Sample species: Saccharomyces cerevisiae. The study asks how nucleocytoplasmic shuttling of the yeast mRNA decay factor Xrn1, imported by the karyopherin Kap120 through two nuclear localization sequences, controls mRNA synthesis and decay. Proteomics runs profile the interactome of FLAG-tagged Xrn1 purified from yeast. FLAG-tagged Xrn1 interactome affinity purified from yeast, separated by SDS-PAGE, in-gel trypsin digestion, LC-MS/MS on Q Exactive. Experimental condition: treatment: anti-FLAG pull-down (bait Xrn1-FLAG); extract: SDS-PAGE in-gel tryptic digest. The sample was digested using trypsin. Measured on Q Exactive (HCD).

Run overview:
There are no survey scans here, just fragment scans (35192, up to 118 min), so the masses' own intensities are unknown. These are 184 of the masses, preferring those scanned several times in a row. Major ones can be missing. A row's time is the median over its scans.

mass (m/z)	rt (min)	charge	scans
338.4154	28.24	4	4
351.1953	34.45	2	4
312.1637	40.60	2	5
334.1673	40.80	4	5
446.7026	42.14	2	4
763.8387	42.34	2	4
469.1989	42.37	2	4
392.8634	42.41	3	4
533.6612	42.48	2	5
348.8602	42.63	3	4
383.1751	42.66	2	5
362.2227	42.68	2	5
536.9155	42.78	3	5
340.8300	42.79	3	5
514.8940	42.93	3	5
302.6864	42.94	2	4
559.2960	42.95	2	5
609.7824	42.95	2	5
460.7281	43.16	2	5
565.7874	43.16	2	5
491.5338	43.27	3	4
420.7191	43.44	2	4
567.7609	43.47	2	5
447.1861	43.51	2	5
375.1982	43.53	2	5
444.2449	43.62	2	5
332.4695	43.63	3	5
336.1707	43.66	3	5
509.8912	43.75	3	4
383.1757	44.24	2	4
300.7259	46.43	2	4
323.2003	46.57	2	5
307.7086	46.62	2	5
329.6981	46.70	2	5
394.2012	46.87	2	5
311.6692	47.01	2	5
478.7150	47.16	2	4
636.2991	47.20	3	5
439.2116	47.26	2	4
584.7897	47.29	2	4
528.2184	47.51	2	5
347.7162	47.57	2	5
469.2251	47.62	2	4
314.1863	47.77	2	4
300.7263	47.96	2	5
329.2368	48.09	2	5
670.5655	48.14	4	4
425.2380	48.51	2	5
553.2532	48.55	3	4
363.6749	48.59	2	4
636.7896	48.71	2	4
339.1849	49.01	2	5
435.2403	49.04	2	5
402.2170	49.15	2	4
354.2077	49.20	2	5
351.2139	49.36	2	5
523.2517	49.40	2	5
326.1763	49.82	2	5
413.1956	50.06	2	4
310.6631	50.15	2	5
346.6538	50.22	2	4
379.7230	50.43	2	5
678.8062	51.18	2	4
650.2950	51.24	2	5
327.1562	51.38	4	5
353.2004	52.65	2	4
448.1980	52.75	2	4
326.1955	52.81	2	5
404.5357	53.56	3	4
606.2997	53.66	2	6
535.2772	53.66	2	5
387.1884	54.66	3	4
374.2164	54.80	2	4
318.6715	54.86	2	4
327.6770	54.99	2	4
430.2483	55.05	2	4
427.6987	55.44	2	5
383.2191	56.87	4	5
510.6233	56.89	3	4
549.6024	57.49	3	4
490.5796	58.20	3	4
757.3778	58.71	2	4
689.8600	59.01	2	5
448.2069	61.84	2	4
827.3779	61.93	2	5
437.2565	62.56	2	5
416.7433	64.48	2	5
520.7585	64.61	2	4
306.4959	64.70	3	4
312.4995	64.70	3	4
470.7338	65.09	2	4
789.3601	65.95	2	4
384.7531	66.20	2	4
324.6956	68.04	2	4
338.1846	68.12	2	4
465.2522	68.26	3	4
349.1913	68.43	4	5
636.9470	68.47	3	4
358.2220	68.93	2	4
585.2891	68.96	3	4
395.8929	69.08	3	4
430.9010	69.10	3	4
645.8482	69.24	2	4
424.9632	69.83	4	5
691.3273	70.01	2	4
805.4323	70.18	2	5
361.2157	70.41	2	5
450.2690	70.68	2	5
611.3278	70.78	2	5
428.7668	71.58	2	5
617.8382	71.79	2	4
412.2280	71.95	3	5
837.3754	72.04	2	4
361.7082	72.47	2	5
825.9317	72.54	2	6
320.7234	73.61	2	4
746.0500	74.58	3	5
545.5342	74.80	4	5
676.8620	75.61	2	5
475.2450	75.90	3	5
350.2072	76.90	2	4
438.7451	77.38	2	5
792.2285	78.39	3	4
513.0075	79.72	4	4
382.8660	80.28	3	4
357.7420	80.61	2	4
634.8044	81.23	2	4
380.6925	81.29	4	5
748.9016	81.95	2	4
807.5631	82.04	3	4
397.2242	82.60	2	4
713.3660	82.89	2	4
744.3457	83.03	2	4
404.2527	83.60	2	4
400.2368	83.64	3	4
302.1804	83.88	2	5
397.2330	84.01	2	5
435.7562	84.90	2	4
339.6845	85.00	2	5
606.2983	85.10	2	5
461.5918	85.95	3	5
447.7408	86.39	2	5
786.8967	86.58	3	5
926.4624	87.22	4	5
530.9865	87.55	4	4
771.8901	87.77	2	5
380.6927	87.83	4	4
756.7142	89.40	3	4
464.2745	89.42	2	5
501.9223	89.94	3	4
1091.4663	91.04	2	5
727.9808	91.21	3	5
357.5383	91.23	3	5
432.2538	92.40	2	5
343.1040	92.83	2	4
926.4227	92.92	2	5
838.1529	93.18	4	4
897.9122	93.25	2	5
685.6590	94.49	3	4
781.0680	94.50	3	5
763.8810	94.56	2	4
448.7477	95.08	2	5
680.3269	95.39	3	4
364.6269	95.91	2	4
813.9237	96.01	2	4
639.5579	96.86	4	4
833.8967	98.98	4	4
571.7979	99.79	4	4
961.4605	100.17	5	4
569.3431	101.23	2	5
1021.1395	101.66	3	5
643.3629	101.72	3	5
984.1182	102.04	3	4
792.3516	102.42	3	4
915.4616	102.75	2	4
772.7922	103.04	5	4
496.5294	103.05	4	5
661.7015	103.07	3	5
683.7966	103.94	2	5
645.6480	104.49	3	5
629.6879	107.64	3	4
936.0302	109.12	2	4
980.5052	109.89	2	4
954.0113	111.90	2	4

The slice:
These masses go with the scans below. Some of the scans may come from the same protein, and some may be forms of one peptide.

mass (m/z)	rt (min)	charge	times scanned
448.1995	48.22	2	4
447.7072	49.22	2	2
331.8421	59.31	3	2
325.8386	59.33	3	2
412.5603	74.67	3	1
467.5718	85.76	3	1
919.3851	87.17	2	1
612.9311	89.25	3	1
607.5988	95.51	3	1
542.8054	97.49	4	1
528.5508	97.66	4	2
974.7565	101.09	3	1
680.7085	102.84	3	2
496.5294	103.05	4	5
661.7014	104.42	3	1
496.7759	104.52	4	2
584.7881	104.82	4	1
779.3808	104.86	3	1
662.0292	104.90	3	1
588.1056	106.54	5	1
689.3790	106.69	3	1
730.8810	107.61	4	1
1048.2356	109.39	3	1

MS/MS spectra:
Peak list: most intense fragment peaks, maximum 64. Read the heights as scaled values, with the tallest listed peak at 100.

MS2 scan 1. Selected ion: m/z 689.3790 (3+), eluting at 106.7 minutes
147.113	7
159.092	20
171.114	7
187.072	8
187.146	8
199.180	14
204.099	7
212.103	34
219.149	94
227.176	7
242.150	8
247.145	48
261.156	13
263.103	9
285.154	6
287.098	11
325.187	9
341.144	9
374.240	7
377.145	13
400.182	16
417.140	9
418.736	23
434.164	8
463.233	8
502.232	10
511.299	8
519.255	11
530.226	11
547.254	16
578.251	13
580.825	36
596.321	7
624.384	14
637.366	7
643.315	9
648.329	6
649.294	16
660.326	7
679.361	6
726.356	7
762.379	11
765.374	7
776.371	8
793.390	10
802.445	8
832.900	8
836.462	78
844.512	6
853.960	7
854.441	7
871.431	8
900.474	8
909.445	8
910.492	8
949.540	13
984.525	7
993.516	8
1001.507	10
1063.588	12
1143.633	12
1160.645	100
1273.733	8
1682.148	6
Peptide call: FVIGNDFLPNLPDLHLNK [good, 90%]
Peaks accounted for:
147.11: y1
171.11: internal-IG
212.10: internal-PN
219.15: a2
247.15: b2
261.16: y2
263.10: internal-DF
285.15: internal-IGN
287.10: internal-GND
325.19: internal-LPN
374.24: y3
377.15: internal-NDF
400.18: internal-IGND
418.74: y7^2
434.16: internal-GNDF
463.23: internal-PDLH
511.30: y4
580.83: y10^2
624.38: y5
637.37: y11^2
776.37: b7-NH3
793.39: b7
836.46: y7
910.49: y16^2
949.54: y8
1063.59: y9
1160.65: y10
1273.73: y11

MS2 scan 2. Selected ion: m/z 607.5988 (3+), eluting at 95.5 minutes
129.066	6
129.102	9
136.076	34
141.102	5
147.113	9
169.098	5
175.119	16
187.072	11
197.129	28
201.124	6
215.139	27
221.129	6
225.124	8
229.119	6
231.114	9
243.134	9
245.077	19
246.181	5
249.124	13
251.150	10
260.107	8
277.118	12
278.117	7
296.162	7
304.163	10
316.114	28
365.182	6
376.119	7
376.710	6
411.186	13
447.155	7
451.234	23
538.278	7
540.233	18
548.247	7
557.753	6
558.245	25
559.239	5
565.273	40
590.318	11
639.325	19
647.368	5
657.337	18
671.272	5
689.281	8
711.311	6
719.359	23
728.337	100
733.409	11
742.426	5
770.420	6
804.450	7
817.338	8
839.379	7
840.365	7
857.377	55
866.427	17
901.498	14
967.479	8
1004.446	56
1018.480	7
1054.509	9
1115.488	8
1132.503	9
Peptide call: EIADEMQFEYNFER [firm, 99%]
Peaks accounted for:
136.08: Y immonium
175.12: y1
187.07: internal-AD
215.14: a2
225.12: b2-H2O
243.13: b2
245.08: internal-DE
249.12: internal-FE-CO
260.11: internal-MQ
277.12: internal-FE
296.16: b3-H2O
304.16: y2
316.11: internal-ADE
376.12: internal-DEM
411.19: b4-H2O
447.16: internal-ADEM
451.23: y3
540.23: b5-H2O
548.25: y4-NH3
557.75: y8-H2O^2
558.25: b5
565.27: y4
671.27: b6-H2O
689.28: b6
711.31: y5-NH3
728.34: y5
817.34: b7
839.38: y6-H2O
857.38: y6
1004.45: y7
1115.49: y8-NH3
1132.50: y8

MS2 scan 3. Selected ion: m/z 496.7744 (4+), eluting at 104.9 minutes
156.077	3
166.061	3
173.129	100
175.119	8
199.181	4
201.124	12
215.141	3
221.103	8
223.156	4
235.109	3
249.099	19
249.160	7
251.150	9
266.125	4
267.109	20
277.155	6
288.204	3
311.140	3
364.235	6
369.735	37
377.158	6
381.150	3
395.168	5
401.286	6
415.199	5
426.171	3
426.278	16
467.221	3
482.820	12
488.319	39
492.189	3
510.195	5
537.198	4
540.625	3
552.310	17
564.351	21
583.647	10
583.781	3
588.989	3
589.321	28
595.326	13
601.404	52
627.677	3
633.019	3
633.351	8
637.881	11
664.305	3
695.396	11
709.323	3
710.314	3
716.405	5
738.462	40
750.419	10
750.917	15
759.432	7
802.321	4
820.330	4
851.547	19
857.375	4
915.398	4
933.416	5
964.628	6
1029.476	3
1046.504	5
Peptide call: SLEHQN[+0.9840]FYLLHLSLLR [good, 90%] / SLEHQ[+0.9840]NFYLLHLSLLR [speculative, 5%]
Too few site-determining ions to place the modification firmly.
Peaks accounted for (best match):
173.13: a2
175.12: y1
201.12: b2
223.16: internal-LH-CO
249.10: internal-EH-H2O
249.16: internal-YL-CO
251.15: internal-LH
266.13: internal-HQ
267.11: internal-EH
277.16: internal-YL
288.20: y2
311.14: internal-FY
364.24: internal-LLH
369.74: y6^2
377.16: internal-EHQ-H2O
381.15: internal-HQN[+0.9840]
395.17: internal-EHQ
401.29: y3
426.28: y7^2
467.22: b4
482.82: y8^2
488.32: y4
510.20: internal-EHQN[+0.9840]
552.31: y13^3
564.35: y9^2
595.33: y14^3
601.40: y5
633.02: y15^3
637.88: y10^2
695.40: y11^2
710.31: b6
738.46: y6
750.42: y12-H2O^2
750.92: y12-NH3^2
759.43: y12^2
851.55: y7
857.38: b7
964.63: y8

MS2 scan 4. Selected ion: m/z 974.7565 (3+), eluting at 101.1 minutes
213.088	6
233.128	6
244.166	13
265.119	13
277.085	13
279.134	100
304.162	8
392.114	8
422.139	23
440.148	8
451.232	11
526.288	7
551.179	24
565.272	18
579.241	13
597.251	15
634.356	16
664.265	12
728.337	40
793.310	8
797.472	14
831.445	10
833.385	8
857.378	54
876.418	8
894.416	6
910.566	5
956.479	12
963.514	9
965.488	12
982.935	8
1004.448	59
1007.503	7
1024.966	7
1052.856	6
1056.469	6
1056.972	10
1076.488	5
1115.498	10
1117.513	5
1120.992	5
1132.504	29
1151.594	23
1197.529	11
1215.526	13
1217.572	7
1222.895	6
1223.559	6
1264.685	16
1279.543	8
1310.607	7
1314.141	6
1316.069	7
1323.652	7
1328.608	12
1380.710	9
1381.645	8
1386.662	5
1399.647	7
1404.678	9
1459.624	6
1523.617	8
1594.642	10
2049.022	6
Against scan 2, this peptide measures about 1101.47 Da heavier. Recurring here: that scan's y2, y3, y4, y5, y6, y7 and y8.
Peptide call: EYM[+15.9949]ELEFKEIADEM[+15.9949]QFEYNFER [firm, 99%]
Peaks accounted for:
265.12: a2
277.09: internal-M[+15.9949]E
304.16: y2
392.11: internal-DEM[+15.9949]
422.14: b3-H2O
440.15: b3
451.23: y3
551.18: b4-H2O
565.27: y4
664.27: b5-H2O
728.34: y5
793.31: b6-H2O
857.38: y6
982.94: y15^2
1004.45: y7
1056.47: y16^2
1056.97: y16^2 isotope
1120.99: y17^2
1132.50: y8
1215.53: b9
1279.54: y9
1310.61: b10-H2O
1328.61: b10
1381.65: b11-H2O
1399.65: b11
1523.62: y11
1594.64: y12

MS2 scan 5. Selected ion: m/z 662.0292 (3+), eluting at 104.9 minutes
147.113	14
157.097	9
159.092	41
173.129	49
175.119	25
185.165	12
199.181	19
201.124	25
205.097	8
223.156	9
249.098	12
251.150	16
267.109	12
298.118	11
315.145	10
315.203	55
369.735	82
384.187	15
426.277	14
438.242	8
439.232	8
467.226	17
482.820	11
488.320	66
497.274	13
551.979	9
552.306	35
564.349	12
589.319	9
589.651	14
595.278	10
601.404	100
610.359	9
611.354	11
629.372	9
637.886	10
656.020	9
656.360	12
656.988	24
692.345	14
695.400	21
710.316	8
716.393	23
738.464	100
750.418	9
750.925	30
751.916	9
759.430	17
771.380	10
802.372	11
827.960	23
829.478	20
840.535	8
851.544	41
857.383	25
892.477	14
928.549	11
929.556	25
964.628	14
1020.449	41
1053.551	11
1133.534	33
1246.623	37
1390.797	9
Same neutral mass as scan 3, in a different charge state and at about the same time. Recurring here: scan 3's y7^2, y8, y8^2, y9^2, y10^2, y11^2, y12^2 and y13^3.
Peptide call: SLEHQN[+0.9840]FYLLHLSLLR [firm, 98%]
Peaks accounted for:
173.13: a2
175.12: y1
201.12: b2
223.16: internal-LH-CO
249.10: internal-EH-H2O
251.15: internal-LH
267.11: internal-EH
369.74: y6^2
426.28: y7^2
439.23: a4
467.23: b4
482.82: y8^2
488.32: y4
552.31: y13^3
564.35: y9^2
601.40: y5
629.37: y10-NH3^2
637.89: y10^2
656.02: precursor-H2O^3
656.36: precursor-H2O^3 isotope
692.35: b11^2
695.40: y11^2
710.32: b6
738.46: y6
750.42: y12-H2O^2
759.43: y12^2
827.96: y13^2
851.54: y7
857.38: b7
892.48: y14^2
964.63: y8
1020.45: b8
1133.53: b9
1246.62: b10

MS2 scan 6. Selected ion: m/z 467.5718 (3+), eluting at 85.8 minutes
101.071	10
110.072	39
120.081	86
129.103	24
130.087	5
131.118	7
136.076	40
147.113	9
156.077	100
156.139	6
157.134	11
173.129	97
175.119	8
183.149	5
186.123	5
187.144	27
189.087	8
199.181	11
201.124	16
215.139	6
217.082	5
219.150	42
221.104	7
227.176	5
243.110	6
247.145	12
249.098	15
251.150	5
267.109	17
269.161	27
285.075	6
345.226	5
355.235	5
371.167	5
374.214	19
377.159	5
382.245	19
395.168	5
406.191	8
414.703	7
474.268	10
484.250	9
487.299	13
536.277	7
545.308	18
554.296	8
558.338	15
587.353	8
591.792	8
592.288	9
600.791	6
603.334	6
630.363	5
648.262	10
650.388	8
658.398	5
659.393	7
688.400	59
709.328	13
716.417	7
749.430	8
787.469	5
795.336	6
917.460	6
Compared with scan 5, the neutral mass is about 583.37 Da lighter. Shared peaks include scan 5's b2. Moved by the same mass, divided by the ion's charge: that scan's y13^2 to 536.28 (y8^2 here), y14^2 to 600.79 (y9^2 here).
Peptide call: SLEHQNFYLLH [firm, 99%]
Peaks accounted for:
101.07: Q immonium
110.07: H immonium
120.08: F immonium
136.08: Y immonium
156.08: y1
173.13: a2
199.18: internal-LL-CO
201.12: b2
227.18: internal-LL
243.11: internal-QN
249.10: internal-EH-H2O
251.15: y2-H2O
267.11: internal-EH
269.16: y2
377.16: internal-EHQ-H2O
382.25: y3
395.17: internal-EHQ
536.28: y8^2
545.31: y4
591.79: y9-H2O^2
592.29: y9-H2O^2 isotope
600.79: y9^2
709.33: b6
917.46: y7-NH3

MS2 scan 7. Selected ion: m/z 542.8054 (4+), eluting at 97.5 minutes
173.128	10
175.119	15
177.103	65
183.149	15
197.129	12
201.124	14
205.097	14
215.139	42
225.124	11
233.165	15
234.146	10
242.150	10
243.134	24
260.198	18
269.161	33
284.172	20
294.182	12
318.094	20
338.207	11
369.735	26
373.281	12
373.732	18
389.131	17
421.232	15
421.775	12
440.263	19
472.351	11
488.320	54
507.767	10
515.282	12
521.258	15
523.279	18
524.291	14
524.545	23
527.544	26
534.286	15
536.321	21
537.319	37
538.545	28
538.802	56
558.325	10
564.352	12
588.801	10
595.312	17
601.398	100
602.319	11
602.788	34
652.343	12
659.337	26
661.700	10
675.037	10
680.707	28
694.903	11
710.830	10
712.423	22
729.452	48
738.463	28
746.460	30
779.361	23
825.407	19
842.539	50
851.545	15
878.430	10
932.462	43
Peptide call: K[+57.0215]SLEHQNFYLLHLSLLR [tentative, 45%] / [+57.0215]-KSLEHQNFYLLHLSLLR [speculative, 15%] / KSLE[+57.0215]HQNFYLLHLSLLR [speculative, 10%] / something unlisted [speculative, 30%]
Too few site-determining ions to place the modification firmly.
Peaks accounted for (best match):
175.12: y1
369.74: y6^2
488.32: y4
515.28: b4
521.26: b8^2
523.28: b12^3
538.55: precursor-NH3^4
564.35: y9^2
601.40: y5
602.79: b9^2
652.34: b5
659.34: b10^2
661.70: y16^3
694.90: y11^2
738.46: y6
851.55: y7

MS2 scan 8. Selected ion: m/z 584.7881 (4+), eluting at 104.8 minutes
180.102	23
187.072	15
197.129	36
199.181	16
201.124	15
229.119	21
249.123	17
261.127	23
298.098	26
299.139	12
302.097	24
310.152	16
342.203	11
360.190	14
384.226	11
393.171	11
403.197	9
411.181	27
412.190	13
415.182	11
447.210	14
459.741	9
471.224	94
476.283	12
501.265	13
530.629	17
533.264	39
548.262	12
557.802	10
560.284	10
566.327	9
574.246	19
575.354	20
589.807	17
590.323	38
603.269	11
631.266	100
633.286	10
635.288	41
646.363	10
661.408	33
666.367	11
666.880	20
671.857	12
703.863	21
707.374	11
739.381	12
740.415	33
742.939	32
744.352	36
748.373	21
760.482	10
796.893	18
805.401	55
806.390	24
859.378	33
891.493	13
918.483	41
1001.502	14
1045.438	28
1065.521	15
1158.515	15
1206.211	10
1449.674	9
Peptide call: HC[+57.0215]IYGLDADLIM[+15.9949]LGLSTHGPH [firm, 99%]
Peaks accounted for:
187.07: internal-DA
201.12: internal-LS
229.12: internal-LD
261.13: internal-IM[+15.9949]
298.10: b2
302.10: internal-DAD
310.15: y3
342.20: internal-DLI
393.17: b3-H2O
403.20: y8^2
411.18: b3
415.18: internal-LDAD
447.21: y4
459.74: y9^2
501.27: y10-CH4SO^2
533.26: y10^2
548.26: y5
557.80: y11-CH4SO^2
574.25: b4
589.81: y11^2
603.27: a5
631.27: b5
635.29: y6
671.86: y13-CH4SO^2
703.86: y13^2
739.38: y14^2
744.35: b6
748.37: y7
796.89: y15^2
805.40: y8
859.38: b7
918.48: y9
1045.44: b9
1065.52: y10
1158.52: b10

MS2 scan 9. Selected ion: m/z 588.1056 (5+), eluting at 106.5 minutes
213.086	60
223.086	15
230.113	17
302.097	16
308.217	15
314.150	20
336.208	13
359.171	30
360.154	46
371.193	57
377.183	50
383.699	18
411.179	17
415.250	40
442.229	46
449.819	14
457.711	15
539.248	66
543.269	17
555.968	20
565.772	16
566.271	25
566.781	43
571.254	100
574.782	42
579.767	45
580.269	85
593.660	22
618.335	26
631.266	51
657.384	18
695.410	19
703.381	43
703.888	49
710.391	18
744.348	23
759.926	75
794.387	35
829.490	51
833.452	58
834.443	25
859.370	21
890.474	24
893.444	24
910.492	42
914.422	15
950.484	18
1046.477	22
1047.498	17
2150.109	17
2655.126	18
Relative to scan 8, the neutral mass is about 600.37 Da heavier. Shared peaks include that scan's b3, b5, b6 and b7. Moved by the same mass, divided by the ion's charge: scan 8's y8^2 to 703.38 (y13^2 here), y9^2 to 759.93 (y14^2 here), y10^2 to 833.45 (y15^2 here).
Peptide call: HC[+57.0215]IYGLDADLIM[+15.9949]LGLSTHGPHFALLR [good, 90%]
Peaks accounted for:
302.10: internal-DAD
411.18: b3
555.97: y15^3
579.77: b10^2
593.66: y16^3
618.34: y11^2
631.27: b5
703.38: y13^2
703.89: y13^2 isotope
744.35: b6
759.93: y14^2
833.45: y15^2
859.37: b7

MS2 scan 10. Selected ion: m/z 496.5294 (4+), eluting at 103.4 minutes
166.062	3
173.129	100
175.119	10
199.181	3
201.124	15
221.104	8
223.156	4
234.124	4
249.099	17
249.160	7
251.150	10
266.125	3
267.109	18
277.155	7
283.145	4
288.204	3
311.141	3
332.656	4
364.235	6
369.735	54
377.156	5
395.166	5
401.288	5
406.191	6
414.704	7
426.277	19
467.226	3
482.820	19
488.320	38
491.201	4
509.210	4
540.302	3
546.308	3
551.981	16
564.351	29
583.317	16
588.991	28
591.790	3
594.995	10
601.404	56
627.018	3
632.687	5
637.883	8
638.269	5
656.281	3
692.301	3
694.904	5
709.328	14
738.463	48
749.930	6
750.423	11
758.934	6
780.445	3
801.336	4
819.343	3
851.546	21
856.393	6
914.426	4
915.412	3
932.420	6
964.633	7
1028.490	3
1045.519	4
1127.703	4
Compared with scan 5, the neutral mass is about 0.98 Da lighter. Shared peaks include that scan's y6, y6^2, y7, y7^2, y8, y8^2, y9^2 and y10^2. Shifted by that mass, divided by the ion's charge: scan 5's b6 to 709.33, b7 to 856.39, y11^2 to 694.90, y12^2 to 758.93, y13^3 to 551.98.
Peptide call: SLEHQNFYLLHLSLLR [good, 90%]
Peaks accounted for:
173.13: a2
175.12: y1
201.12: b2
223.16: internal-LH-CO
249.10: internal-EH-H2O
249.16: internal-YL-CO
251.15: internal-LH
266.13: internal-HQ
267.11: internal-EH
277.16: internal-YL
283.15: internal-FY-CO
288.20: y2
311.14: internal-FY
364.24: internal-LLH
369.74: y6^2
377.16: internal-EHQ-H2O
395.17: internal-EHQ
401.29: y3
426.28: y7^2
467.23: b4
482.82: y8^2
488.32: y4
509.21: internal-EHQN
551.98: y13^3
564.35: y9^2
595.00: y14^3
601.40: y5
632.69: y15^3
637.88: y10^2
692.30: b6-NH3
694.90: y11^2
709.33: b6
738.46: y6
749.93: y12-H2O^2
750.42: y12-NH3^2
758.93: y12^2
851.55: y7
856.39: b7
964.63: y8
1127.70: y9

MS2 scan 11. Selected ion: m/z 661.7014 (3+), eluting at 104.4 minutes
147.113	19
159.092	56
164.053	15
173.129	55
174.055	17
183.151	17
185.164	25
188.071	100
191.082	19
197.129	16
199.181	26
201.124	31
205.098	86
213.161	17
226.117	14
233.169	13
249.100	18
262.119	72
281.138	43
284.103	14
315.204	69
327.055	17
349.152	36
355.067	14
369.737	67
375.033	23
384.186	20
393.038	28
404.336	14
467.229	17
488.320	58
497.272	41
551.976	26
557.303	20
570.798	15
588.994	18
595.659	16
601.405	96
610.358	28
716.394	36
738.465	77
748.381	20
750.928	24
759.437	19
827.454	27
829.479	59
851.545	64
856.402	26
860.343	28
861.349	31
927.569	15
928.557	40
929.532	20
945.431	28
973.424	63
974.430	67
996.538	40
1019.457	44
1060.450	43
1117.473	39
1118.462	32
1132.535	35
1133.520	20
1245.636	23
Same neutral mass as scan 10, in a different charge state. The peaks in common include scan 10's b4, b7, y4, y5, y6, y6^2, y7 and y13^3.
Peptide call: SLEHQNFYLLHLSLLR [firm, 99%]
Peaks accounted for:
173.13: a2
201.12: b2
369.74: y6^2
467.23: b4
488.32: y4
551.98: y13^3
601.41: y5
738.47: y6
748.38: b12^2
827.45: y13^2
851.55: y7
856.40: b7
1019.46: b8
1132.54: b9
1245.64: b10

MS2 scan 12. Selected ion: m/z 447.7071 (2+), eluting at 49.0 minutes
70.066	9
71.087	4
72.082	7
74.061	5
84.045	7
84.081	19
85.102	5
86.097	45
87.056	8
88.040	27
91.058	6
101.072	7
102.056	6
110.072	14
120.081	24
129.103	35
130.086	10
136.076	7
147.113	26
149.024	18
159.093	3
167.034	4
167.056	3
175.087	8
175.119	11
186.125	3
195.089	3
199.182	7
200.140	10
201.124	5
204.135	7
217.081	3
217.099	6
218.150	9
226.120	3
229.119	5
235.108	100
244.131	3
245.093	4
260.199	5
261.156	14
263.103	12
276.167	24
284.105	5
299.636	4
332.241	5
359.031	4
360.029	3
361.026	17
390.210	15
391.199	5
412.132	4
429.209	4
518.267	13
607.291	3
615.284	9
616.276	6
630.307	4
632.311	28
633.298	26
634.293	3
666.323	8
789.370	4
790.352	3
Peptide call: DFNQNTR [firm, 99%]
Peaks accounted for:
74.06: T immonium
84.05: Q-NH3 immonium
87.06: N immonium
88.04: a1
101.07: Q immonium
120.08: F immonium
175.12: y1
235.11: a2
245.09: b2-H2O
263.10: b2
276.17: y2
390.21: y3
518.27: y4
615.28: y5-NH3
632.31: y5

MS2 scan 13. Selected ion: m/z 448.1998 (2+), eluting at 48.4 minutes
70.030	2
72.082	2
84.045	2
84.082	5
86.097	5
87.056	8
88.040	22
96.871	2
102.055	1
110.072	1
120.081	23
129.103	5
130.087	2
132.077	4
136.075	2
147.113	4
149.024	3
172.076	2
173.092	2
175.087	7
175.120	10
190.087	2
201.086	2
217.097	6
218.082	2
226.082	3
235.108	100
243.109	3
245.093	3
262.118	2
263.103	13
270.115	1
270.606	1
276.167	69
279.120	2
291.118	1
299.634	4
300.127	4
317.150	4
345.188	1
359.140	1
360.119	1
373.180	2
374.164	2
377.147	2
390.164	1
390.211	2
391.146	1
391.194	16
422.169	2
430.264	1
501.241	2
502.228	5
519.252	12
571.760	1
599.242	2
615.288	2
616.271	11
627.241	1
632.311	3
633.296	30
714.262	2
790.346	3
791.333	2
Relative to scan 12, the neutral mass is about 0.99 Da heavier. The peaks in common include scan 12's b2, y1 and y2. Shifted by that mass: scan 12's y3 to 391.19, y4 to 519.25, y5 to 633.30.
Peptide call: DFNQN[+0.9840]TR [firm, 99%]
Peaks accounted for:
84.05: Q-NH3 immonium
87.06: N immonium
88.04: a1
120.08: F immonium
175.12: y1
235.11: a2
243.11: internal-NQ
245.09: b2-H2O
262.12: internal-FN
263.10: b2
276.17: y2
317.15: y5^2
359.14: b3-H2O
360.12: b3-NH3
373.18: y3-H2O
374.16: y3-NH3
377.15: b3
391.19: y3
501.24: y4-H2O
502.23: y4-NH3
519.25: y4
615.29: y5-H2O
616.27: y5-NH3
633.30: y5

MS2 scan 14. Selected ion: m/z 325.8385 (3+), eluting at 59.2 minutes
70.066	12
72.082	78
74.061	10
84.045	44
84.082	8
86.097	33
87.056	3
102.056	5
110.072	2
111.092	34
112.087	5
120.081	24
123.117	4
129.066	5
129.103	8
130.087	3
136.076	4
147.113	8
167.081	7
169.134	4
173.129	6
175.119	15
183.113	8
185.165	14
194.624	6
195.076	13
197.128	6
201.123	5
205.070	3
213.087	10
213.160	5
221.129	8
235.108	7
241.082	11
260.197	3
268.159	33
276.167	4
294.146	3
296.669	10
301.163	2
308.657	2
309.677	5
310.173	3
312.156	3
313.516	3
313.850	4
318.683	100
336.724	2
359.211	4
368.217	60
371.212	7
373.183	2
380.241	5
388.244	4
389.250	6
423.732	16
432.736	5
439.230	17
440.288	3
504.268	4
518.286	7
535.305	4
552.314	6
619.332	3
Peptide call: EE[-18.0106]VTFGRR [fair, 65%] / E[-18.0106]EVTFGRR [speculative, 25%]
Too few site-determining ions to place the modification firmly.
Peaks accounted for (best match):
72.08: V immonium
74.06: T immonium
84.05: E-H2O immonium
102.06: a1
112.09: R-NH3 immonium
120.08: F immonium
173.13: internal-VT-CO
175.12: y1
183.11: internal-VT-H2O
194.62: y3^2
201.12: internal-VT
213.09: a2
241.08: b2
268.16: y4^2
309.68: y5-H2O^2
312.16: a3
318.68: y5^2
359.21: y6-H2O^2
368.22: y6^2
371.21: y3-NH3
388.24: y3
423.73: y7^2
518.29: y4-NH3
535.31: y4
619.33: y5-NH3

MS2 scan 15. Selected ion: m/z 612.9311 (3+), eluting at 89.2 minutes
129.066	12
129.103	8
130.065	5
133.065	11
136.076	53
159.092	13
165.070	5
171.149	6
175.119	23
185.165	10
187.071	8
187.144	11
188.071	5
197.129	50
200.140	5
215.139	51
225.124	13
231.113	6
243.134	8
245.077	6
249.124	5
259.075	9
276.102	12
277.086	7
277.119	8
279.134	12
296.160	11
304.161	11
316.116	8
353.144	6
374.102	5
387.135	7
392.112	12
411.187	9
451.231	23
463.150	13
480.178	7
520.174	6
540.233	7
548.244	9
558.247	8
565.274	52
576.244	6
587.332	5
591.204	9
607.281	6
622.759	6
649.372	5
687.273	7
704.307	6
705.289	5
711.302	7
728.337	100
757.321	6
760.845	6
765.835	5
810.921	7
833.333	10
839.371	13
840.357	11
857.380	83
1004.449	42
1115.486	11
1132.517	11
Against scan 2, this peptide measures about 16.00 Da heavier. Shared peaks include scan 2's y1, y2, y3, y4, y5, y6, y7 and y8. Moved by the same mass: scan 2's b7 to 833.33.
Peptide call: EIADEM[+15.9949]QFEYNFER [firm, 99%]
Peaks accounted for:
136.08: Y immonium
175.12: y1
187.07: internal-AD
215.14: a2
225.12: b2-H2O
243.13: b2
245.08: internal-DE
249.12: internal-FE-CO
259.08: internal-EM[+15.9949]-H2O
276.10: internal-M[+15.9949]Q
277.09: internal-EM[+15.9949]
277.12: internal-FE
296.16: b3-H2O
304.16: y2
316.12: internal-ADE
374.10: internal-DEM[+15.9949]-H2O
392.11: internal-DEM[+15.9949]
411.19: b4-H2O
451.23: y3
463.15: internal-ADEM[+15.9949]
520.17: internal-DEM[+15.9949]Q
540.23: b5-H2O
548.24: y4-NH3
565.27: y4
687.27: b6-H2O
728.34: y5
833.33: b7
839.37: y6-H2O
840.36: y6-NH3
857.38: y6
1004.45: y7
1115.49: y8-NH3
1132.52: y8

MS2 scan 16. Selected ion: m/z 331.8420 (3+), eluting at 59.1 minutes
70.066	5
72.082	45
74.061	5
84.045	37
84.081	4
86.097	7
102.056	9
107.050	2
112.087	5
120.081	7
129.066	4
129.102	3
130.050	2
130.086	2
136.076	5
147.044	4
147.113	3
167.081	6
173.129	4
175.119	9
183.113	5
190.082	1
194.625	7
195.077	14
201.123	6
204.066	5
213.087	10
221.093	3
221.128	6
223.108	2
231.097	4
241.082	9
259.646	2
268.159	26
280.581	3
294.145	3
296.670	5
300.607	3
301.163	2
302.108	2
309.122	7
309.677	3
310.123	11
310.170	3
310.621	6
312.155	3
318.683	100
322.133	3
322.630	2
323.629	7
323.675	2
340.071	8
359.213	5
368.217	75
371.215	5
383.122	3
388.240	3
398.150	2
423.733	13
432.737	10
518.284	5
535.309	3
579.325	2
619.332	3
Peptide call: EEVTFGRR [firm, 99%]
Peaks accounted for:
72.08: V immonium
74.06: T immonium
84.05: E-H2O immonium
102.06: a1
112.09: R-NH3 immonium
120.08: F immonium
173.13: internal-VT-CO
175.12: y1
183.11: internal-VT-H2O
194.63: y3^2
201.12: internal-VT
231.10: a2
241.08: b2-H2O
259.65: y4-NH3^2
268.16: y4^2
309.68: y5-H2O^2
310.17: y5-NH3^2
318.68: y5^2
359.21: y6-H2O^2
368.22: y6^2
371.22: y3-NH3
388.24: y3
423.73: y7-H2O^2
432.74: y7^2
518.28: y4-NH3
535.31: y4
619.33: y5-NH3

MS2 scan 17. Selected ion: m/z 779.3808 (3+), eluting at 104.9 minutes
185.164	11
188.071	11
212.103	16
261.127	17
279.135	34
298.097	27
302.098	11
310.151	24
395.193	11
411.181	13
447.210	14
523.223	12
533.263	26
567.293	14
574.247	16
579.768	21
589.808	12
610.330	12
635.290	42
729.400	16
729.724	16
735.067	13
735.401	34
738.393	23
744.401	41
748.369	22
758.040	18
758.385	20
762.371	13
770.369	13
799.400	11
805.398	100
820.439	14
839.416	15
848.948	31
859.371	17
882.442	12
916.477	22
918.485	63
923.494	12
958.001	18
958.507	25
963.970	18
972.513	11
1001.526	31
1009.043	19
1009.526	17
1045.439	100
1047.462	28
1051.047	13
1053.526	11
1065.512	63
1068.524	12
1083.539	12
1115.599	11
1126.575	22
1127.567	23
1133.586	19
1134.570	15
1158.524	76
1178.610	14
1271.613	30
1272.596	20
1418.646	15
Same neutral mass as scan 8, at another charge and at about the same time. Shared peaks include scan 8's y4, y6, y7, y8, y9, y10, y10^2 and y11^2.
Peptide call: HC[+57.0215]IYGLDADLIM[+15.9949]LGLSTHGPH [firm, 99%]
Peaks accounted for:
261.13: internal-IM[+15.9949]
298.10: b2
302.10: internal-DAD
310.15: y3
411.18: b3
447.21: y4
523.22: b9^2
533.26: y10^2
574.25: b4
579.77: b10^2
589.81: y11^2
635.29: y6
748.37: y7
758.04: precursor-CH4SO^3
805.40: y8
859.37: b7
918.49: y9
1045.44: b9
1065.51: y10
1158.52: b10
1178.61: y11
1271.61: b11
1418.65: b12

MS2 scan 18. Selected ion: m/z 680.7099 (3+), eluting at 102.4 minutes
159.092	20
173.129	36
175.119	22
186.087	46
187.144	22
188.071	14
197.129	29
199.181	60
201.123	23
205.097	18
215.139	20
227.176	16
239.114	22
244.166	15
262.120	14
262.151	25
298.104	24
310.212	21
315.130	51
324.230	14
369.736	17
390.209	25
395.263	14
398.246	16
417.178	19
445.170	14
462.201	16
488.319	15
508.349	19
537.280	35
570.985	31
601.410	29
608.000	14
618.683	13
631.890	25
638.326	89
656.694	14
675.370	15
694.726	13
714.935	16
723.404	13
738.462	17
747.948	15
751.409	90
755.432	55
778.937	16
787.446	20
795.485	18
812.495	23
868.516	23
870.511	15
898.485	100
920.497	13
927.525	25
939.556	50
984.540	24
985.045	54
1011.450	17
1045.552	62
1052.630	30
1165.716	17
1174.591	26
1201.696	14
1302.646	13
Peptide call: SLEHQNFYLLH[+57.0215]LSLLR [speculative, 25%] / SLEH[+57.0215]QNFYLLHLSLLR [speculative, 5%] / something unlisted [fair, 70%]
Too few site-determining ions to place the modification firmly.
Peaks accounted for (best match):
173.13: a2
175.12: y1
201.12: b2
398.25: y6^2
488.32: y4
570.99: y13^3
778.94: y12-NH3^2
787.45: y12^2
795.49: y6
920.50: y14^2

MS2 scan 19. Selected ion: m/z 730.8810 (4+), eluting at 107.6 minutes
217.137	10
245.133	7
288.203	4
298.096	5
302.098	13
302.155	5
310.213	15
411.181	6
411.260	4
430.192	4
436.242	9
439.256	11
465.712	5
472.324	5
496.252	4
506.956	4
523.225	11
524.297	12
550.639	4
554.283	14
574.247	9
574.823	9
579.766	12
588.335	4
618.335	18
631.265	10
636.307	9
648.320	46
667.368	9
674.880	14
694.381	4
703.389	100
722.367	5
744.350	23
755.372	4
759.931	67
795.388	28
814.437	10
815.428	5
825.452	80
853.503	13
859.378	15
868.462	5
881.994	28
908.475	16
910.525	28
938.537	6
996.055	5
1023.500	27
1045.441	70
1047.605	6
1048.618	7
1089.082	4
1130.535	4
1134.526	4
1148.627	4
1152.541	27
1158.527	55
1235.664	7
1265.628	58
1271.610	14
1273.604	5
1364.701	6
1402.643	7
Relative to scan 9, this peptide measures about 16.00 Da lighter. Shared peaks include that scan's b3, b5, b6, b7, b10^2, y11^2, y13^2 and y14^2. Moved by the same mass, divided by the ion's charge: that scan's y15^2 to 825.45, y15^3 to 550.64, y16^3 to 588.34.
Peptide call: HC[+57.0215]IYGLDADLIMLGLSTHGPHFALLR [firm, 99%]
Peaks accounted for:
217.14: internal-IM-CO
245.13: internal-IM
288.20: y2
298.10: b2
302.10: internal-DAD
302.16: internal-MLG
411.18: b3
430.19: b7^2
465.71: b8^2
472.32: y4
506.96: y14^3
523.23: b9^2
524.30: y9^2
550.64: y15^3
574.25: b4
574.82: y10^2
579.77: b10^2
588.34: y16^3
618.34: y11^2
631.27: b5
636.31: b11^2
674.88: y12^2
694.38: y13-H2O^2
703.39: y13^2
744.35: b6
759.93: y14^2
825.45: y15^2
853.50: y7
859.38: b7
881.99: y16^2
910.53: y8
938.54: y17^2
996.06: y18^2
1045.44: b9
1089.08: y20^2
1130.54: a10
1148.63: y10
1158.53: b10
1235.66: y11
1271.61: b11
1364.70: b25-H2O^2
1402.64: b12

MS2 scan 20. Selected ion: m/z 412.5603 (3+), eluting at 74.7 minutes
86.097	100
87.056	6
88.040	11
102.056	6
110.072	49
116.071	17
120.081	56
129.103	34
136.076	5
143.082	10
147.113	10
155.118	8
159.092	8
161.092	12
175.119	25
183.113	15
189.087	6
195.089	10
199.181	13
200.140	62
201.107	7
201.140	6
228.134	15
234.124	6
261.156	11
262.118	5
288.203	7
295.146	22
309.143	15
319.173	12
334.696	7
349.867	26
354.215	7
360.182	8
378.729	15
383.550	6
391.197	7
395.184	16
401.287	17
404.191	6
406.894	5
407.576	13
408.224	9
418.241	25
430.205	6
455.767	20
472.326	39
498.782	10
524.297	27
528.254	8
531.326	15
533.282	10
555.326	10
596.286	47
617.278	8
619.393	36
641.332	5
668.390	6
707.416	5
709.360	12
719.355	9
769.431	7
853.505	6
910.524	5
Against scan 19, this peptide measures about 1684.84 Da lighter. The peaks in common include scan 19's y2, y4, y7, y8 and y9^2.
Peptide call: STHGPHFALLR [firm, 99%]
Peaks accounted for:
86.10: L/I immonium
110.07: H immonium
120.08: F immonium
161.09: a2
175.12: y1
189.09: b2
195.09: internal-HG
288.20: y2
309.14: b6^2
349.87: y9^3
378.73: y6^2
383.55: y10^3
401.29: y3
455.77: y8^2
472.33: y4
524.30: y9^2
617.28: b6
619.39: y5
853.51: y7
910.52: y8

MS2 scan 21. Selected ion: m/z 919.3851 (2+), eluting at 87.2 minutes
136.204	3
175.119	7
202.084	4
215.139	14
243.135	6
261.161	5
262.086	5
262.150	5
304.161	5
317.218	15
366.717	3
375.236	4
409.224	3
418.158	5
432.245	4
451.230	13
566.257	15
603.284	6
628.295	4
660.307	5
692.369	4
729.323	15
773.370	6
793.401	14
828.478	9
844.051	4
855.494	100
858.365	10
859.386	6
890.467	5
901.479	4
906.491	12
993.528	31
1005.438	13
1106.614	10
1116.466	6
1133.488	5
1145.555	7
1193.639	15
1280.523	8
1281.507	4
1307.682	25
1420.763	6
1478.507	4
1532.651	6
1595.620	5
Compared with scan 15, the neutral mass is about 0.98 Da heavier. Recurring here: scan 15's b2, y1, y2 and y3. Moved by the same mass: that scan's y4 to 566.26, y5 to 729.32, y6 to 858.37, y7 to 1005.44, y8 to 1133.49.
Peptide call: EIADEM[+15.9949]QFEYN[+0.9840]FER [firm, 99%]
Peaks accounted for:
175.12: y1
215.14: a2
243.14: b2
304.16: y2
451.23: y3
566.26: y4
729.32: y5
858.37: y6
1005.44: y7
1116.47: y8-NH3
1133.49: y8
1280.52: y9
1595.62: y12

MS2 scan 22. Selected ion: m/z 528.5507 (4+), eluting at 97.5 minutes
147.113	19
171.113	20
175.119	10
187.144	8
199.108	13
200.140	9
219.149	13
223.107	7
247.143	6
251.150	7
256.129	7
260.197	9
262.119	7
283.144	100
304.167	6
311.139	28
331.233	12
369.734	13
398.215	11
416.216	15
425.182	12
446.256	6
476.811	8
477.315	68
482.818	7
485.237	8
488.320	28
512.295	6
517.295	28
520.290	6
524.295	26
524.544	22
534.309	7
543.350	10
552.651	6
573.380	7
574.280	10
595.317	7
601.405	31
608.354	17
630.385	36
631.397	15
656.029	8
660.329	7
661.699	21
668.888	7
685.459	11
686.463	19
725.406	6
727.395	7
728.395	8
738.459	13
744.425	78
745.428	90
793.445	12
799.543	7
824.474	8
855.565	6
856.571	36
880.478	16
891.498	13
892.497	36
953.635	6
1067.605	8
Relative to scan 10, the neutral mass is about 128.09 Da heavier. Shared peaks include scan 10's y1, y4, y5, y6, y6^2 and y8^2. Shifted by that mass: that scan's b4 to 595.32 (b5 here).
Peptide call: KSLEHQNFYLLHLSLLR [good, 90%]
Peaks accounted for:
175.12: y1
199.11: b5^3
369.73: y6^2
482.82: y8^2
488.32: y4
524.30: precursor-NH3^4
524.54: precursor-NH3^4 isotope
574.28: b9^2
595.32: b5
601.41: y5
661.70: y16^3
738.46: y6
Another precursor seems to contribute: VFGLVSGVVNVSHLR/3 at m/z 528.31, with b2 247.14, b3 304.17, y4 512.30, y6 725.41, y7 824.47

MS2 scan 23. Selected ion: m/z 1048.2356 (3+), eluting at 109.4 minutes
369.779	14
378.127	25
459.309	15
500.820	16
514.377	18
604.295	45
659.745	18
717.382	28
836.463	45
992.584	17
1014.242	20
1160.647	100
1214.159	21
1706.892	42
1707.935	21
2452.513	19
Peptide call: ILDDFILVM[+15.9949]FVIGNDFLPNLPDLHLNK selected as M+1 [tentative, 60%] / something unlisted [tentative, 40%]
Peaks accounted for:
378.13: internal-DDF
604.30: b5
717.38: b6
836.46: y7
1160.65: y10
1706.89: y15

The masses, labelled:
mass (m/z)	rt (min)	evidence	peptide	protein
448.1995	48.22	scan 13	DFNQN[+0.9840]TR	XRN1
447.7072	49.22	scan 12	DFNQNTR	XRN1
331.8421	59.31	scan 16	EEVTFGRR	XRN1
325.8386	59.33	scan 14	EE[-18.0106]VTFGRR (site uncertain)	XRN1
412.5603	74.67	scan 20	STHGPHFALLR	XRN1
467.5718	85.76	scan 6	SLEHQNFYLLH	XRN1
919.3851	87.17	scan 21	EIADEM[+15.9949]QFEYN[+0.9840]FER	XRN1
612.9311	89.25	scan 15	EIADEM[+15.9949]QFEYNFER	XRN1
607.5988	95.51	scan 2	EIADEMQFEYNFER	XRN1
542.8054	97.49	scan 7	K[+57.0215]SLEHQNFYLLHLSLLR (only a guess)	XRN1, if the peptide is right
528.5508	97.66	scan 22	KSLEHQNFYLLHLSLLR	XRN1
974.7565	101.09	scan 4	EYM[+15.9949]ELEFKEIADEM[+15.9949]QFEYNFER	XRN1
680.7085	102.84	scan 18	SLEHQNFYLLH[+57.0215]LSLLR (only a guess)	XRN1, if the peptide is right
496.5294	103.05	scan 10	SLEHQNFYLLHLSLLR	XRN1
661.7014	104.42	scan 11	SLEHQNFYLLHLSLLR	XRN1
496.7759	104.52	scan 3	SLEHQN[+0.9840]FYLLHLSLLR (site uncertain)	XRN1
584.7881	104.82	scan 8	HC[+57.0215]IYGLDADLIM[+15.9949]LGLSTHGPH	XRN1
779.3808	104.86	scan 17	HC[+57.0215]IYGLDADLIM[+15.9949]LGLSTHGPH	XRN1
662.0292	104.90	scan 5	SLEHQN[+0.9840]FYLLHLSLLR	XRN1
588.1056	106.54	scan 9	HC[+57.0215]IYGLDADLIM[+15.9949]LGLSTHGPHFALLR	XRN1
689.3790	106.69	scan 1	FVIGNDFLPNLPDLHLNK	XRN1
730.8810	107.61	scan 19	HC[+57.0215]IYGLDADLIMLGLSTHGPHFALLR	XRN1
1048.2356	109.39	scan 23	ILDDFILVM[+15.9949]FVIGNDFLPNLPDLHLNK selected as M+1 (uncertain)	XRN1, if the peptide is right

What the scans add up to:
- Scans 1, 2, 3, 4, 5, 6, 8, 9, 10, 11, 12, 13, 14, 15, 16, 17, 19, 20, 21 and 22: 11 peptides of 5'-3' exoribonuclease 1 (XRN1, P22147). These scans cover residues 193-233, 238-276 and 286-303 of its 1528 residues. Scans 7, 18 and 23 may belong here too.